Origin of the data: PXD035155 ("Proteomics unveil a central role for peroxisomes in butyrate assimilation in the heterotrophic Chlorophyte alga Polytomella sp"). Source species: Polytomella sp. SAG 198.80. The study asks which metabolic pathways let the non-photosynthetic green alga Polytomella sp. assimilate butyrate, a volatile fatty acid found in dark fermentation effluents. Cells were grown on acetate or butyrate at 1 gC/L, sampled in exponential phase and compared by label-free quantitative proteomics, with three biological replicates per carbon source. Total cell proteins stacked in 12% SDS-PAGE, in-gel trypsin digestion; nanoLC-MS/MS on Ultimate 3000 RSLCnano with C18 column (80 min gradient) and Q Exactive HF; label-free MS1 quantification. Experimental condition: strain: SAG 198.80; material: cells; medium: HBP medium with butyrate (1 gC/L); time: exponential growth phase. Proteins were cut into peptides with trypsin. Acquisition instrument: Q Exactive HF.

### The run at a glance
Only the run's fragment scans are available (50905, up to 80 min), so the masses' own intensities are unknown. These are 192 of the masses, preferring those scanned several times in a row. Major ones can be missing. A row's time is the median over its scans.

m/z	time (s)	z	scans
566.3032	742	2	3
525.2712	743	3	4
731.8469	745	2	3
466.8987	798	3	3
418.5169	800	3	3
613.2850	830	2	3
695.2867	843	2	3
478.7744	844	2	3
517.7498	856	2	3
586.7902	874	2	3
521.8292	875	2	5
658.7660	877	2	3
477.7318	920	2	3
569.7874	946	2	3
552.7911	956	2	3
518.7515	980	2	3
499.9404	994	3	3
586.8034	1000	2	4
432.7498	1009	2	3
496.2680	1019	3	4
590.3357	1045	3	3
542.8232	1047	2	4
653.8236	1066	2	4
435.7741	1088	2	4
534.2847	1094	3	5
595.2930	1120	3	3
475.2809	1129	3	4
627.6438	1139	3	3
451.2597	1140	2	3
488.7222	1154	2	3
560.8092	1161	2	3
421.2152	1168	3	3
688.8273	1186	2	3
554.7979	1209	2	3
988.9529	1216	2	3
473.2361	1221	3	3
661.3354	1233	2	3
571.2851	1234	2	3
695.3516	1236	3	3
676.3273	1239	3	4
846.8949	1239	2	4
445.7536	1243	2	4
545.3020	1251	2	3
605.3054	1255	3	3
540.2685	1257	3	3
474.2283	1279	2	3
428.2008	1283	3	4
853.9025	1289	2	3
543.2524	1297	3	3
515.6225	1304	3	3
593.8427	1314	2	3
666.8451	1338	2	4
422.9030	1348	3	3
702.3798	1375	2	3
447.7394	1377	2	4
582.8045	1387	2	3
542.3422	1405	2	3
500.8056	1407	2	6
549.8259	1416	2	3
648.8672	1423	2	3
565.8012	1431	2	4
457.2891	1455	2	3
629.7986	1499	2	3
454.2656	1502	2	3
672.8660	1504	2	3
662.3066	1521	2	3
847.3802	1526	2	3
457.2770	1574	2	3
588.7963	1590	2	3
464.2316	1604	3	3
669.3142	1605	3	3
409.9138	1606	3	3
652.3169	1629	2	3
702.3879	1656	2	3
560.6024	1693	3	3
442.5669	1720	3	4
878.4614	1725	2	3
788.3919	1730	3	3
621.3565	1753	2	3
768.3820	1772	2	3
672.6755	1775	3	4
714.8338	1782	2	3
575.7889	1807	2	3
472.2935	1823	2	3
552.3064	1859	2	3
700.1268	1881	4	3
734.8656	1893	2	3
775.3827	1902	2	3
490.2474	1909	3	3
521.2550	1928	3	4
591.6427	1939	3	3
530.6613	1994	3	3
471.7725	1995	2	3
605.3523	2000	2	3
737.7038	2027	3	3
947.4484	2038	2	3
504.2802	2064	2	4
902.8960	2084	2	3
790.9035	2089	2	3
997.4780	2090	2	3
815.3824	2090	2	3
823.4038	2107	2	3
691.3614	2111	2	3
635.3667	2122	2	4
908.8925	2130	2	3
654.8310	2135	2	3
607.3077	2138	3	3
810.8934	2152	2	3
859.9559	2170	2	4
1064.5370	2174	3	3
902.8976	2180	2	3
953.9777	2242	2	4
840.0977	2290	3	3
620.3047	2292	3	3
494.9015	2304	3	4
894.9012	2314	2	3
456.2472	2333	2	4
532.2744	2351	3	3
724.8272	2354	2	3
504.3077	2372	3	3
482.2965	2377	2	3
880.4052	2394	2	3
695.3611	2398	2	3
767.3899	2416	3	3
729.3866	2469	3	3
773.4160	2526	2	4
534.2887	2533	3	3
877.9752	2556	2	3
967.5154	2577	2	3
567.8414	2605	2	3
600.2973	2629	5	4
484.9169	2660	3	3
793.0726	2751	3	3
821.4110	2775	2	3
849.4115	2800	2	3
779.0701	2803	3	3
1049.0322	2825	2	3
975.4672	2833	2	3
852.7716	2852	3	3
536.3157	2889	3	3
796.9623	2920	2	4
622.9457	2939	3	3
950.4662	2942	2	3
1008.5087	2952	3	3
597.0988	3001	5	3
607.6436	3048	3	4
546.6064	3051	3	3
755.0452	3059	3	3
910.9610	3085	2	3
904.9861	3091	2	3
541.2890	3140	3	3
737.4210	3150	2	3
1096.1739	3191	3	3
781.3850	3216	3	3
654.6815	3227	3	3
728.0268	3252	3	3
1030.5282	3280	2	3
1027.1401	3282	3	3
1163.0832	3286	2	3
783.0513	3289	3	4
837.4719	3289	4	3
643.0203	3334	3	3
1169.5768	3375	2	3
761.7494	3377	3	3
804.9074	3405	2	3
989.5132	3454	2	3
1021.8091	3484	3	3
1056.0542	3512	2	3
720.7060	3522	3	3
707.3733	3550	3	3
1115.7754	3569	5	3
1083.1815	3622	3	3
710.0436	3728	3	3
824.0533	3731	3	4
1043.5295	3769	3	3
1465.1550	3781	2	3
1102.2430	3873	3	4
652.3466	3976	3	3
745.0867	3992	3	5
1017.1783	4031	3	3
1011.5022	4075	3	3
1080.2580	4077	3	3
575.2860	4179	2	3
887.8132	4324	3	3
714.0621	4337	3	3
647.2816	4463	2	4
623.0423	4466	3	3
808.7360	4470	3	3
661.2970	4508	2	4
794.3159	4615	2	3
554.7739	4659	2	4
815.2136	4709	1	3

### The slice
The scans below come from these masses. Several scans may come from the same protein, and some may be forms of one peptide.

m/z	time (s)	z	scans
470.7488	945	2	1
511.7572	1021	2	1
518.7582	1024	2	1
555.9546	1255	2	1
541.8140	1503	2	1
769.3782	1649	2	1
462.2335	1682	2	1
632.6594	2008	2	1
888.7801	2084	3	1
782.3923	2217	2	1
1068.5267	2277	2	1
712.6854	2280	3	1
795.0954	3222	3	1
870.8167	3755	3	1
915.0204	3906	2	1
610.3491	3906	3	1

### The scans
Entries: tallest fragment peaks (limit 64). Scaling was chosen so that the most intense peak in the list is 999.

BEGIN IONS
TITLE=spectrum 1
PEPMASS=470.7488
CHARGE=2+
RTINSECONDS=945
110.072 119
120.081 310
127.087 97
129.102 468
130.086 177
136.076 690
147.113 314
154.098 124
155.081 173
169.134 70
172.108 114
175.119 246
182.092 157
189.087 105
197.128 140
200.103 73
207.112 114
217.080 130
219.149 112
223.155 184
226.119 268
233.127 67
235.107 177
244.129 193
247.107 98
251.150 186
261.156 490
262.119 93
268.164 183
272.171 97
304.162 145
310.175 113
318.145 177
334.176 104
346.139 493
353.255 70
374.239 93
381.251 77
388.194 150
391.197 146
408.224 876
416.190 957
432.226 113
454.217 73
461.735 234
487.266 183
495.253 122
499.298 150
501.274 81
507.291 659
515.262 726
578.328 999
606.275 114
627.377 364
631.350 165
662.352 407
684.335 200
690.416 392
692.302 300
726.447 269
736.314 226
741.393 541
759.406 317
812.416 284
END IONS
ID: QAYAVFNK (almost certain)
Peak labels:
* 120.081 = imm. F
* 129.102 = y1-H2O
* 130.086 = y1-NH3
* 136.076 = imm. Y
* 147.113 = y1
* 172.108 = a2
* 182.092 = b2-H2O
* 200.103 = b2
* 207.112 = internal-AY-CO
* 235.107 = internal-AY
* 244.129 = y2-NH3
* 261.156 = y2
* 262.119 = internal-FN
* 334.176 = internal-YAV
* 346.139 = b3-NH3
* 391.197 = y3-NH3
* 408.224 = y3
* 416.190 = b4-H2O
* 432.226 = internal-AVFN
* 507.291 = y4
* 515.262 = b5-H2O
* 578.328 = y5
* 741.393 = y6

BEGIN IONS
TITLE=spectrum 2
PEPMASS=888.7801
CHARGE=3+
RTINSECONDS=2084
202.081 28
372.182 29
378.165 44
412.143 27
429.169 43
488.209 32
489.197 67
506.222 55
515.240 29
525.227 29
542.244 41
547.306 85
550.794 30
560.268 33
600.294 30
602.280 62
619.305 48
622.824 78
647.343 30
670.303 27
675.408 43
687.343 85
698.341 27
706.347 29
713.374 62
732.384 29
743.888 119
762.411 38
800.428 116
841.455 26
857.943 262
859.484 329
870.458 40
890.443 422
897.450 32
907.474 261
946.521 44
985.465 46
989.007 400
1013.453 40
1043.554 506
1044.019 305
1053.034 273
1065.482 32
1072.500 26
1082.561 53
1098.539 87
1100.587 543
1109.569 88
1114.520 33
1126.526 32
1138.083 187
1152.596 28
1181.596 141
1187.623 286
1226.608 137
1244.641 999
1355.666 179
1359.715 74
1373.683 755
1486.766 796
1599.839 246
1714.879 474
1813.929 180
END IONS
ID: TSNSGIQYVDILEGSGPSPSKGETIK (almost certain)
Peak labels:
* 202.081 = internal-SN
* 378.165 = internal-YVD
* 429.169 = b5-H2O
* 506.222 = internal-QYVD
* 547.306 = y5
* 550.794 = y11++
* 560.268 = b6
* 600.294 = internal-PSKGET
* 622.824 = y13++
* 670.303 = b7-H2O
* 675.408 = y6
* 687.343 = y14++
* 743.888 = y15++
* 800.428 = y16++
* 857.943 = y17++
* 859.484 = y8
* 907.474 = y18++
* 946.521 = y9
* 989.007 = y19++
* 1044.019 = y20-H2O++
* 1053.034 = y20++
* 1065.482 = b10
* 1100.587 = y11
* 1109.569 = y21++
* 1138.083 = y22++
* 1181.596 = y23++
* 1187.623 = y12
* 1244.641 = y13
* 1355.666 = y14-H2O
* 1373.683 = y14
* 1486.766 = y15
* 1599.839 = y16
* 1714.879 = y17
* 1813.929 = y18

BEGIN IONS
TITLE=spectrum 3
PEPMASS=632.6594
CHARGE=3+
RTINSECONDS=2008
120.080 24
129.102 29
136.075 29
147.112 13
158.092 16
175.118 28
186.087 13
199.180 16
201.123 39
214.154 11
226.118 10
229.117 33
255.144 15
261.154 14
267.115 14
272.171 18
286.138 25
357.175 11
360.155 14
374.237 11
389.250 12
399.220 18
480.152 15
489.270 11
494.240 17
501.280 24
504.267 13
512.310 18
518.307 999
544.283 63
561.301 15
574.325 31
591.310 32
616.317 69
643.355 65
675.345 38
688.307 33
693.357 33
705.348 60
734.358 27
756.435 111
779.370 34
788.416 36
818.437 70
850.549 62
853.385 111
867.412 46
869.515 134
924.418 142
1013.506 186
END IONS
ID: KGFQIPTASM[Oxidation]LNSDLTR with an M+1 precursor (highly likely)
Peak labels:
* 120.080 = imm. F
* 158.092 = y1-NH3
* 175.118 = y1
* 389.250 = y3
* 574.325 = b5
* 591.310 = y5
* 705.348 = y6
* 818.437 = y7

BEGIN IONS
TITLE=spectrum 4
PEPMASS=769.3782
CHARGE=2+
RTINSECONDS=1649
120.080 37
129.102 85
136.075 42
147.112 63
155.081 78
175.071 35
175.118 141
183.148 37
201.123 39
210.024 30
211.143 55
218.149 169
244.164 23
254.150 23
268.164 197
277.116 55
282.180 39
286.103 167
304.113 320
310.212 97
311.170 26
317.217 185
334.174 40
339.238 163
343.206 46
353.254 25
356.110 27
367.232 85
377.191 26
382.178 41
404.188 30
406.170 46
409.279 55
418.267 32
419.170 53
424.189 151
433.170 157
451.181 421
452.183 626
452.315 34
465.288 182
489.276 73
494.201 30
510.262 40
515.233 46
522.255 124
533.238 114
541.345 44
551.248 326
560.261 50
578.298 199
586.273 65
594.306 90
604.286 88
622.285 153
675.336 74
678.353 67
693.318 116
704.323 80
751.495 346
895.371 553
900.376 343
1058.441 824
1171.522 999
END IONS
ID: GPLVIYSDDC[Carbamidomethyl]GITK (almost certain)
Peak labels:
* 129.102 = y1-H2O
* 136.075 = imm. Y
* 147.112 = y1
* 155.081 = b2
* 268.164 = b3
* 310.212 = internal-PLV
* 339.238 = a4
* 367.232 = b4
* 418.267 = y4
* 578.298 = y5
* 586.273 = y10++
* 693.318 = y6
* 895.371 = y8
* 1058.441 = y9
* 1171.522 = y10

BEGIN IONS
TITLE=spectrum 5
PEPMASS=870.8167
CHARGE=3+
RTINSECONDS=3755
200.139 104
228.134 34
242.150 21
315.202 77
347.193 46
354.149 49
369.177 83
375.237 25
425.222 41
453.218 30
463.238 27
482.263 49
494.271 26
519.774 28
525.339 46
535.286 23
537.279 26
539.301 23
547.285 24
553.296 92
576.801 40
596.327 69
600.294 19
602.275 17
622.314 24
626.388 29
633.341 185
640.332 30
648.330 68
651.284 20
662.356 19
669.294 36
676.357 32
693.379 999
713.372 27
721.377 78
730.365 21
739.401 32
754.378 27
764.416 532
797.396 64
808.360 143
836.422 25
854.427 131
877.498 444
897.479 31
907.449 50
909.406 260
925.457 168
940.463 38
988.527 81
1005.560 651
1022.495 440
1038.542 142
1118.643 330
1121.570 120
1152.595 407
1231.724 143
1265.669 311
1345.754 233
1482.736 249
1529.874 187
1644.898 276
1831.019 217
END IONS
ID: NIPGVDLASVDALNLLQLAPGGHLGR (almost certain)
Peak labels:
* 200.139 = a2
* 228.134 = b2
* 242.150 = internal-LQ
* 347.193 = y7++
* 369.177 = internal-PGVD
* 482.263 = internal-PGVDL
* 539.301 = y5
* 553.296 = internal-PGVDLA
* 596.327 = y6
* 676.357 = y7-NH3
* 693.379 = y7
* 764.416 = y8
* 877.498 = y9
* 988.527 = y10-NH3
* 1005.560 = y10
* 1118.643 = y11
* 1152.595 = b12
* 1231.724 = y12
* 1265.669 = b13
* 1345.754 = y13
* 1529.874 = y15
* 1644.898 = y16
* 1831.019 = y18

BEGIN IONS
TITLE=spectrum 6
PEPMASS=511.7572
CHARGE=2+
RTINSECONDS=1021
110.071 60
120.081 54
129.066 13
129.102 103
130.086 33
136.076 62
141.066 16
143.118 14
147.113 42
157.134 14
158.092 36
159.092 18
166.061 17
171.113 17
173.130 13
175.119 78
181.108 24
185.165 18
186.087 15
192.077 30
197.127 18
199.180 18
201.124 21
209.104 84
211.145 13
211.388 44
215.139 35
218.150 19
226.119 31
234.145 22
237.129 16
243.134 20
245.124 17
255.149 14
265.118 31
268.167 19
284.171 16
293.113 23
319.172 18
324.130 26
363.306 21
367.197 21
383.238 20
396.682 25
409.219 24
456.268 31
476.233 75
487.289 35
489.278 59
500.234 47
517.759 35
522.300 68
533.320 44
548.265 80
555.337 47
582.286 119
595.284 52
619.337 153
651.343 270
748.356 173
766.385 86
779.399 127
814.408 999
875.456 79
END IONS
ID: AHYELFSR (almost certain)
Peak labels:
* 110.071 = imm. H
* 120.081 = imm. F
* 136.076 = imm. Y
* 158.092 = y1-NH3
* 175.119 = y1
* 181.108 = a2
* 209.104 = b2
* 215.139 = internal-EL-CO
* 243.134 = internal-EL
* 245.124 = y2-NH3
* 265.118 = internal-YE-CO
* 293.113 = internal-YE
* 409.219 = y3
* 476.233 = y7++
* 522.300 = y4
* 651.343 = y5
* 814.408 = y6

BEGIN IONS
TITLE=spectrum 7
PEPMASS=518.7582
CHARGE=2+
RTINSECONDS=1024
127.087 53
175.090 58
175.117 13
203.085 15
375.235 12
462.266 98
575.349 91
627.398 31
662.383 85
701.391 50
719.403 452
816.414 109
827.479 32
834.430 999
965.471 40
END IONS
ID: AMN[Deamidated]ALPQYK (about even)
Peak labels:
* 175.090 = a2
* 203.085 = b2
* 719.403 = y6
* 834.430 = y7
* 965.471 = y8

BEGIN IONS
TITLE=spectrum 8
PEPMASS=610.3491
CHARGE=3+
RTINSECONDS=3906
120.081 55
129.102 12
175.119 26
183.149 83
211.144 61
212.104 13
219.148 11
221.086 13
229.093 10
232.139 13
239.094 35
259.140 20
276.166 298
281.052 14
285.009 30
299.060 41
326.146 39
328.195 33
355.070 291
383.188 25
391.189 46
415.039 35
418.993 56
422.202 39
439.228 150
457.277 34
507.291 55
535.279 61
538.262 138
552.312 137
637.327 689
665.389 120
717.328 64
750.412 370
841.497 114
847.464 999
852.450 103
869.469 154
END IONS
ID: LPNNLLFGLPIVFDTR (almost certain)
Peak labels:
* 120.081 = imm. F
* 175.119 = y1
* 183.149 = a2
* 211.144 = b2
* 212.104 = internal-PN
* 229.093 = internal-NN
* 259.140 = y2-NH3
* 276.166 = y2
* 326.146 = internal-PNN
* 391.189 = y3
* 422.202 = b4-NH3
* 439.228 = b4
* 457.277 = internal-PIVF
* 535.279 = b5-NH3
* 538.262 = y4
* 552.312 = b5
* 637.327 = y5
* 665.389 = b6
* 750.412 = y6
* 847.464 = y7
* 852.450 = b8-NH3

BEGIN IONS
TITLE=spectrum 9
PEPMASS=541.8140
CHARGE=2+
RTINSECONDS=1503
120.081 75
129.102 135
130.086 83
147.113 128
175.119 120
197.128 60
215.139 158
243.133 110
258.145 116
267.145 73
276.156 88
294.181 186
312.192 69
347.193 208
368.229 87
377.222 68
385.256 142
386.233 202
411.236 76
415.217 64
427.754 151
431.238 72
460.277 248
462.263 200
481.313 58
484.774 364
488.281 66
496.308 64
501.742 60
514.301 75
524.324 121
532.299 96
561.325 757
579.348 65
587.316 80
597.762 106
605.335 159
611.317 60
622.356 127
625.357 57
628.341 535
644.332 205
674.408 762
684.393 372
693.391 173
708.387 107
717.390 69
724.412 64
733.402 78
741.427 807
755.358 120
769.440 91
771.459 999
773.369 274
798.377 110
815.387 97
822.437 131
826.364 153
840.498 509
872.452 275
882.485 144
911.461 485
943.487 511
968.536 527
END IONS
ID: ELVLNEPIR (almost certain)
Peak labels:
* 175.119 = y1
* 215.139 = a2
* 243.133 = b2
* 368.229 = y3-NH3
* 385.256 = y3
* 514.301 = y4
* 611.317 = y5-NH3
* 628.341 = y5
* 741.427 = y6
* 840.498 = y7

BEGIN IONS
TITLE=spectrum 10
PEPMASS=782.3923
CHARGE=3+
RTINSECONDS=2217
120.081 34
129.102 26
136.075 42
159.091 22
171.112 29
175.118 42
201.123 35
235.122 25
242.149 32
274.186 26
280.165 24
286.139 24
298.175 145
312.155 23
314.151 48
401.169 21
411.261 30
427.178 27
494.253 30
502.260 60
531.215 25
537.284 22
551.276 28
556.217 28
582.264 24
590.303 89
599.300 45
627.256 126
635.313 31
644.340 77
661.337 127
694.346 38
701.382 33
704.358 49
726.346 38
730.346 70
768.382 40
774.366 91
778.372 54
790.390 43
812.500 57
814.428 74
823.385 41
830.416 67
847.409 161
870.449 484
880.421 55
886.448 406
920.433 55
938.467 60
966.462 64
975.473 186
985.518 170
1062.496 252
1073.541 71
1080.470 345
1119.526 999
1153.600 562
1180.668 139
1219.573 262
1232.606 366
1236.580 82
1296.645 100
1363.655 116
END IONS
ID: unidentified

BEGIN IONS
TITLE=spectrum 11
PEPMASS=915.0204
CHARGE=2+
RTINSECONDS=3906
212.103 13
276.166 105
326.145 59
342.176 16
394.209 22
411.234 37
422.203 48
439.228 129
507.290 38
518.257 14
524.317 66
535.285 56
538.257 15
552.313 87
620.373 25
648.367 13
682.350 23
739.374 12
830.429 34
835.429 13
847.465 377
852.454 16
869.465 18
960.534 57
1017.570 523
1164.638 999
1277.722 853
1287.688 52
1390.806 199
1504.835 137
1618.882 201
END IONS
Same neutral mass as scan 8, in a different charge state and at about the same time. Shared peaks include scan 8's b4, b5, y2, y4 and y7.
ID: LPNNLLFGLPIVFDTR (almost certain)
Peak labels:
* 212.103 = internal-PN
* 276.166 = y2
* 326.145 = internal-PNN
* 342.176 = internal-NNL
* 411.234 = a4
* 422.203 = b4-NH3
* 439.228 = b4
* 524.317 = a5
* 535.285 = b5-NH3
* 538.257 = y4
* 552.313 = b5
* 648.367 = b6-NH3
* 847.465 = y7
* 852.454 = b8-NH3
* 1017.570 = y9
* 1164.638 = y10
* 1277.722 = y11
* 1390.806 = y12
* 1504.835 = y13
* 1618.882 = y14

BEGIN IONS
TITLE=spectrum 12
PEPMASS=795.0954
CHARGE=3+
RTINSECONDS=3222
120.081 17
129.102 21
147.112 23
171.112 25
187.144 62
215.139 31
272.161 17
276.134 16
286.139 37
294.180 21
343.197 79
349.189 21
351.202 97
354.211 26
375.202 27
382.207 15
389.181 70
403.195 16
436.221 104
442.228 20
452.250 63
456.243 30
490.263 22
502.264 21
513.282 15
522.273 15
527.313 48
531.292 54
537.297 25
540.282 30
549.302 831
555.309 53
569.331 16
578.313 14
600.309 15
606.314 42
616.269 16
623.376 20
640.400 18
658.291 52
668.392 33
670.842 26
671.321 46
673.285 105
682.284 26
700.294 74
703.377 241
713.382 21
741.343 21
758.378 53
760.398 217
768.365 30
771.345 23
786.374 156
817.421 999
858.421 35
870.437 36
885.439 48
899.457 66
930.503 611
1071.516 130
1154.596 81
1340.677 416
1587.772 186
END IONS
ID: IGVGEVIKGWDEGILGGPGISAMK (almost certain)
Peak labels:
* 129.102 = y1-H2O
* 147.112 = y1
* 171.112 = b2
* 272.161 = internal-ISA
* 286.139 = internal-VGE
* 349.189 = y3
* 436.221 = y4
* 456.243 = b5
* 527.313 = a6
* 531.292 = y5-H2O
* 537.297 = b6-H2O
* 549.302 = y5
* 555.309 = b6
* 640.400 = a7
* 668.392 = b7
* 670.842 = b13++
* 703.377 = y7
* 760.398 = y8
* 817.421 = y9
* 930.503 = y10
* 1340.677 = b13
* 1587.772 = y16

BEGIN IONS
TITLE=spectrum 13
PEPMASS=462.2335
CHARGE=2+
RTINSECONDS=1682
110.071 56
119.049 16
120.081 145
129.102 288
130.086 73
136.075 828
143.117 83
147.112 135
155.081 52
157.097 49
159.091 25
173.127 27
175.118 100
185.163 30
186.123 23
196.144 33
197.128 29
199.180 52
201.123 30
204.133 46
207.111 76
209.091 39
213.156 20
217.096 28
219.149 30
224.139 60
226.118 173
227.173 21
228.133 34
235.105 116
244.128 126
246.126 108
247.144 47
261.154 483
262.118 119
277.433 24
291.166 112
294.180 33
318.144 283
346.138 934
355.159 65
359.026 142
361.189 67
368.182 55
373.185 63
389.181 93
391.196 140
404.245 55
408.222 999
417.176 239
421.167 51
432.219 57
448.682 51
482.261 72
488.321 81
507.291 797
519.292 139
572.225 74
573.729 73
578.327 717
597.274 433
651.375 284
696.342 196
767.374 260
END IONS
Compared with scan 1, the neutral mass is about 17.03 Da lighter. Shared peaks include that scan's y1, y2, y3, y4 and y5.
ID: [Gln->pyro-Glu]-QAYAVFNK (almost certain)
Peak labels:
* 120.081 = imm. F
* 129.102 = y1-H2O
* 130.086 = y1-NH3
* 136.075 = imm. Y
* 147.112 = y1
* 155.081 = a2
* 207.111 = internal-AY-CO
* 219.149 = internal-VF-CO
* 235.105 = internal-AY
* 244.128 = y2-NH3
* 247.144 = internal-VF
* 261.154 = y2
* 262.118 = internal-FN
* 318.144 = a3
* 346.138 = b3
* 389.181 = a4
* 391.196 = y3-NH3
* 408.222 = y3
* 417.176 = b4
* 432.219 = internal-AVFN
* 507.291 = y4
* 578.327 = y5

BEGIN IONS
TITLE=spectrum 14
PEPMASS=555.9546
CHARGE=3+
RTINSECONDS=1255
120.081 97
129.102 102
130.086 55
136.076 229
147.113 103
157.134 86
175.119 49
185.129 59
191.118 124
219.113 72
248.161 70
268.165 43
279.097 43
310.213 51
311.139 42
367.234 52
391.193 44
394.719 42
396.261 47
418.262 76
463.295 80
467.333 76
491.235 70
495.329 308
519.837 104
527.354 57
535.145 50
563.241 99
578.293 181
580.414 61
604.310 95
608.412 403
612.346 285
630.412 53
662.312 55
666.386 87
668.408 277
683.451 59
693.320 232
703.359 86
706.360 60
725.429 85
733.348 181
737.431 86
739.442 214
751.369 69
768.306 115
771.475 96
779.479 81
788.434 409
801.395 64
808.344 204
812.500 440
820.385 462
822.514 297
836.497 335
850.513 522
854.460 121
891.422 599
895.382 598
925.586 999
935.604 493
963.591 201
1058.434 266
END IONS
Against scan 4, this peptide measures about 128.10 Da heavier. Shared peaks include scan 4's y1, y4, y5, y6, y8 and y9. Moved by the same mass: that scan's b3 to 396.261 (b4 here), b4 to 495.329 (b5 here).
ID: KGPLVIYSDDC[Carbamidomethyl]GITK (almost certain)
Peak labels:
* 129.102 = y1-H2O
* 130.086 = y1-NH3
* 136.076 = imm. Y
* 147.113 = y1
* 248.161 = y2
* 268.165 = internal-GPL
* 310.213 = internal-PLV
* 367.234 = internal-GPLV
* 396.261 = b4
* 418.262 = y4
* 467.333 = a5
* 495.329 = b5
* 578.293 = y5
* 580.414 = a6
* 608.412 = b6
* 693.320 = y6
* 751.369 = b14-H2O++
* 771.475 = b7
* 808.344 = y7
* 895.382 = y8
* 1058.434 = y9
Likely co-fragmented peptide: ALLERPGLLK [z=2] - b2 185.129, y5 527.354, y6 683.451, b7 737.431, y7 812.500, b8 850.513, y8 925.586, b9 963.591

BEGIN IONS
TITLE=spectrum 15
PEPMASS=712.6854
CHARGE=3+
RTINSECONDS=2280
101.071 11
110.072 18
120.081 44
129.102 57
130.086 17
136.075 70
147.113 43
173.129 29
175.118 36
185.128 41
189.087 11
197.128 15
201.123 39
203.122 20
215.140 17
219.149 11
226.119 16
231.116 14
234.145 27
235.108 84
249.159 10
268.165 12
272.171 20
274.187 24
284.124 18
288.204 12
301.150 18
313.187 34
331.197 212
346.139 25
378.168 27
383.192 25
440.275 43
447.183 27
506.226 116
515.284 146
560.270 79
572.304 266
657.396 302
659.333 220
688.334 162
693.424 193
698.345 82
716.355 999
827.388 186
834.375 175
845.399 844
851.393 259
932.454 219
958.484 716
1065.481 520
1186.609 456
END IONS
Against scan 2, this peptide measures about 528.28 Da lighter. The peaks in common include scan 2's b6 and b10. Moved by the same mass: that scan's y8 to 331.197 (y3 here), y11 to 572.304 (y6 here), y12 to 659.333 (y7 here), y13 to 716.355 (y8 here), y14 to 845.399 (y9 here).
ID: TSNSGIQYVDILEGSGPSPSK (almost certain)
Peak labels:
* 101.071 = imm. Q
* 129.102 = y1-H2O
* 130.086 = y1-NH3
* 136.075 = imm. Y
* 147.113 = y1
* 189.087 = b2
* 234.145 = y2
* 313.187 = y3-H2O
* 331.197 = y3
* 346.139 = internal-SNSG
* 378.168 = internal-YVD
* 447.183 = b5
* 506.226 = internal-QYVD
* 515.284 = y5
* 560.270 = b6
* 572.304 = y6
* 659.333 = y7
* 688.334 = b7
* 698.345 = y8-H2O
* 716.355 = y8
* 827.388 = y9-H2O
* 834.375 = b8-NH3
* 845.399 = y9
* 851.393 = b8
* 932.454 = b9-H2O
* 958.484 = y10
* 1065.481 = b10
* 1186.609 = y12

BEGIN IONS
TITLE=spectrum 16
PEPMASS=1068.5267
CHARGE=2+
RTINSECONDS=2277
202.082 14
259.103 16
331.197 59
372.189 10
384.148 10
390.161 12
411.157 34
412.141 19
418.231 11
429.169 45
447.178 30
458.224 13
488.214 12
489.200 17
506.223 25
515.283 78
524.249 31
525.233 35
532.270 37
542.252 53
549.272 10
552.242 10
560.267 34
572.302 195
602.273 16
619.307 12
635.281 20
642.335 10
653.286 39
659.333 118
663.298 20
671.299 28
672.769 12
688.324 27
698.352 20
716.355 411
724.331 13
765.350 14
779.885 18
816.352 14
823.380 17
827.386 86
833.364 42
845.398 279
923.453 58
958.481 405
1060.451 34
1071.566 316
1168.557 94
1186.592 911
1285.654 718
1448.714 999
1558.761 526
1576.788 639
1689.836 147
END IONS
The same neutral mass as scan 15, in a different charge state and at about the same time. Recurring here: scan 15's y3, y5, y6, y7, y8, y9, y10 and y12.
ID: TSNSGIQYVDILEGSGPSPSK (almost certain)
Peak labels:
* 202.082 = internal-SN
* 259.103 = internal-NSG
* 331.197 = y3
* 372.189 = internal-NSGI
* 390.161 = b4
* 418.231 = y4
* 429.169 = b5-H2O
* 447.178 = b5
* 506.223 = internal-QYVD
* 515.283 = y5
* 532.270 = a6
* 542.252 = b6-H2O
* 560.267 = b6
* 572.302 = y6
* 659.333 = y7
* 671.299 = b7-NH3
* 688.324 = b7
* 698.352 = y8-H2O
* 716.355 = y8
* 779.885 = y15-H2O++
* 827.386 = y9-H2O
* 845.398 = y9
* 958.481 = y10
* 1071.566 = y11
* 1186.592 = y12
* 1285.654 = y13
* 1448.714 = y14
* 1558.761 = y15-H2O
* 1576.788 = y15

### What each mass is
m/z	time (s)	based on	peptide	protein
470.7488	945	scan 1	QAYAVFNK	Large ribosomal subunit protein uL4 C-terminal domain-containing protein (A0A7S0UQD0)
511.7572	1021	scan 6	AHYELFSR	sulfate adenylyltransferase (A0A7S0VKW8)
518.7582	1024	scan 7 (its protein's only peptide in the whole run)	AMN[Deamidated]ALPQYK (uncertain)	Protease Do-like PDZ domain-containing protein (A0A7S0UWI1), if the peptide is right (rests on one peptide)
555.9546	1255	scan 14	KGPLVIYSDDC[Carbamidomethyl]GITK	Large ribosomal subunit protein uL4 C-terminal domain-containing protein (A0A7S0UQD0)
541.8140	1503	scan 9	ELVLNEPIR	RNA cytidine acetyltransferase (A0A7S0VSC8)
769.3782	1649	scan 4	GPLVIYSDDC[Carbamidomethyl]GITK	Large ribosomal subunit protein uL4 C-terminal domain-containing protein (A0A7S0UQD0)
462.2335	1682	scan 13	[Gln->pyro-Glu]-QAYAVFNK	Large ribosomal subunit protein uL4 C-terminal domain-containing protein (A0A7S0UQD0)
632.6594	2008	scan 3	KGFQIPTASM[Oxidation]LNSDLTR with an M+1 precursor	Large ribosomal subunit protein uL4 C-terminal domain-containing protein (A0A7S0UQD0)
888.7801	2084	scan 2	TSNSGIQYVDILEGSGPSPSKGETIK	peptidylprolyl isomerase (A0A7S0YIP7)
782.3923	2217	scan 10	no label	-
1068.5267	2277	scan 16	TSNSGIQYVDILEGSGPSPSK	peptidylprolyl isomerase (A0A7S0YIP7)
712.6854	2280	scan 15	TSNSGIQYVDILEGSGPSPSK	peptidylprolyl isomerase (A0A7S0YIP7)
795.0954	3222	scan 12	IGVGEVIKGWDEGILGGPGISAMK	peptidylprolyl isomerase (A0A7S0YIP7)
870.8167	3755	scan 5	NIPGVDLASVDALNLLQLAPGGHLGR	Large ribosomal subunit protein uL4 C-terminal domain-containing protein (A0A7S0UQD0)
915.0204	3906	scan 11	LPNNLLFGLPIVFDTR	sulfate adenylyltransferase (A0A7S0VKW8)
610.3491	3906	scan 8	LPNNLLFGLPIVFDTR	sulfate adenylyltransferase (A0A7S0VKW8)

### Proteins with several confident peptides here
- Scans 1, 3, 4, 5, 13 and 14: 5 peptides of Large ribosomal subunit protein uL4 C-terminal domain-containing protein (PPAR00522_LOCUS1635, A0A7S0UQD0, Polytomella parva). These scans cover residues 49-56, 204-218, 222-247 and 267-283 of its 399 residues.
- Scans 2, 12, 15 and 16: 3 peptides of peptidylprolyl isomerase (PPAR00522_LOCUS13563, A0A7S0YIP7, Polytomella parva). These scans cover residues 48-73 and 100-123 of its 162 residues.
- Scans 6, 8 and 11: 2 peptides of sulfate adenylyltransferase (PPAR00522_LOCUS21808, A0A7S0VKW8, Polytomella parva). These scans cover residues 110-125 and 232-239 of its 427 residues.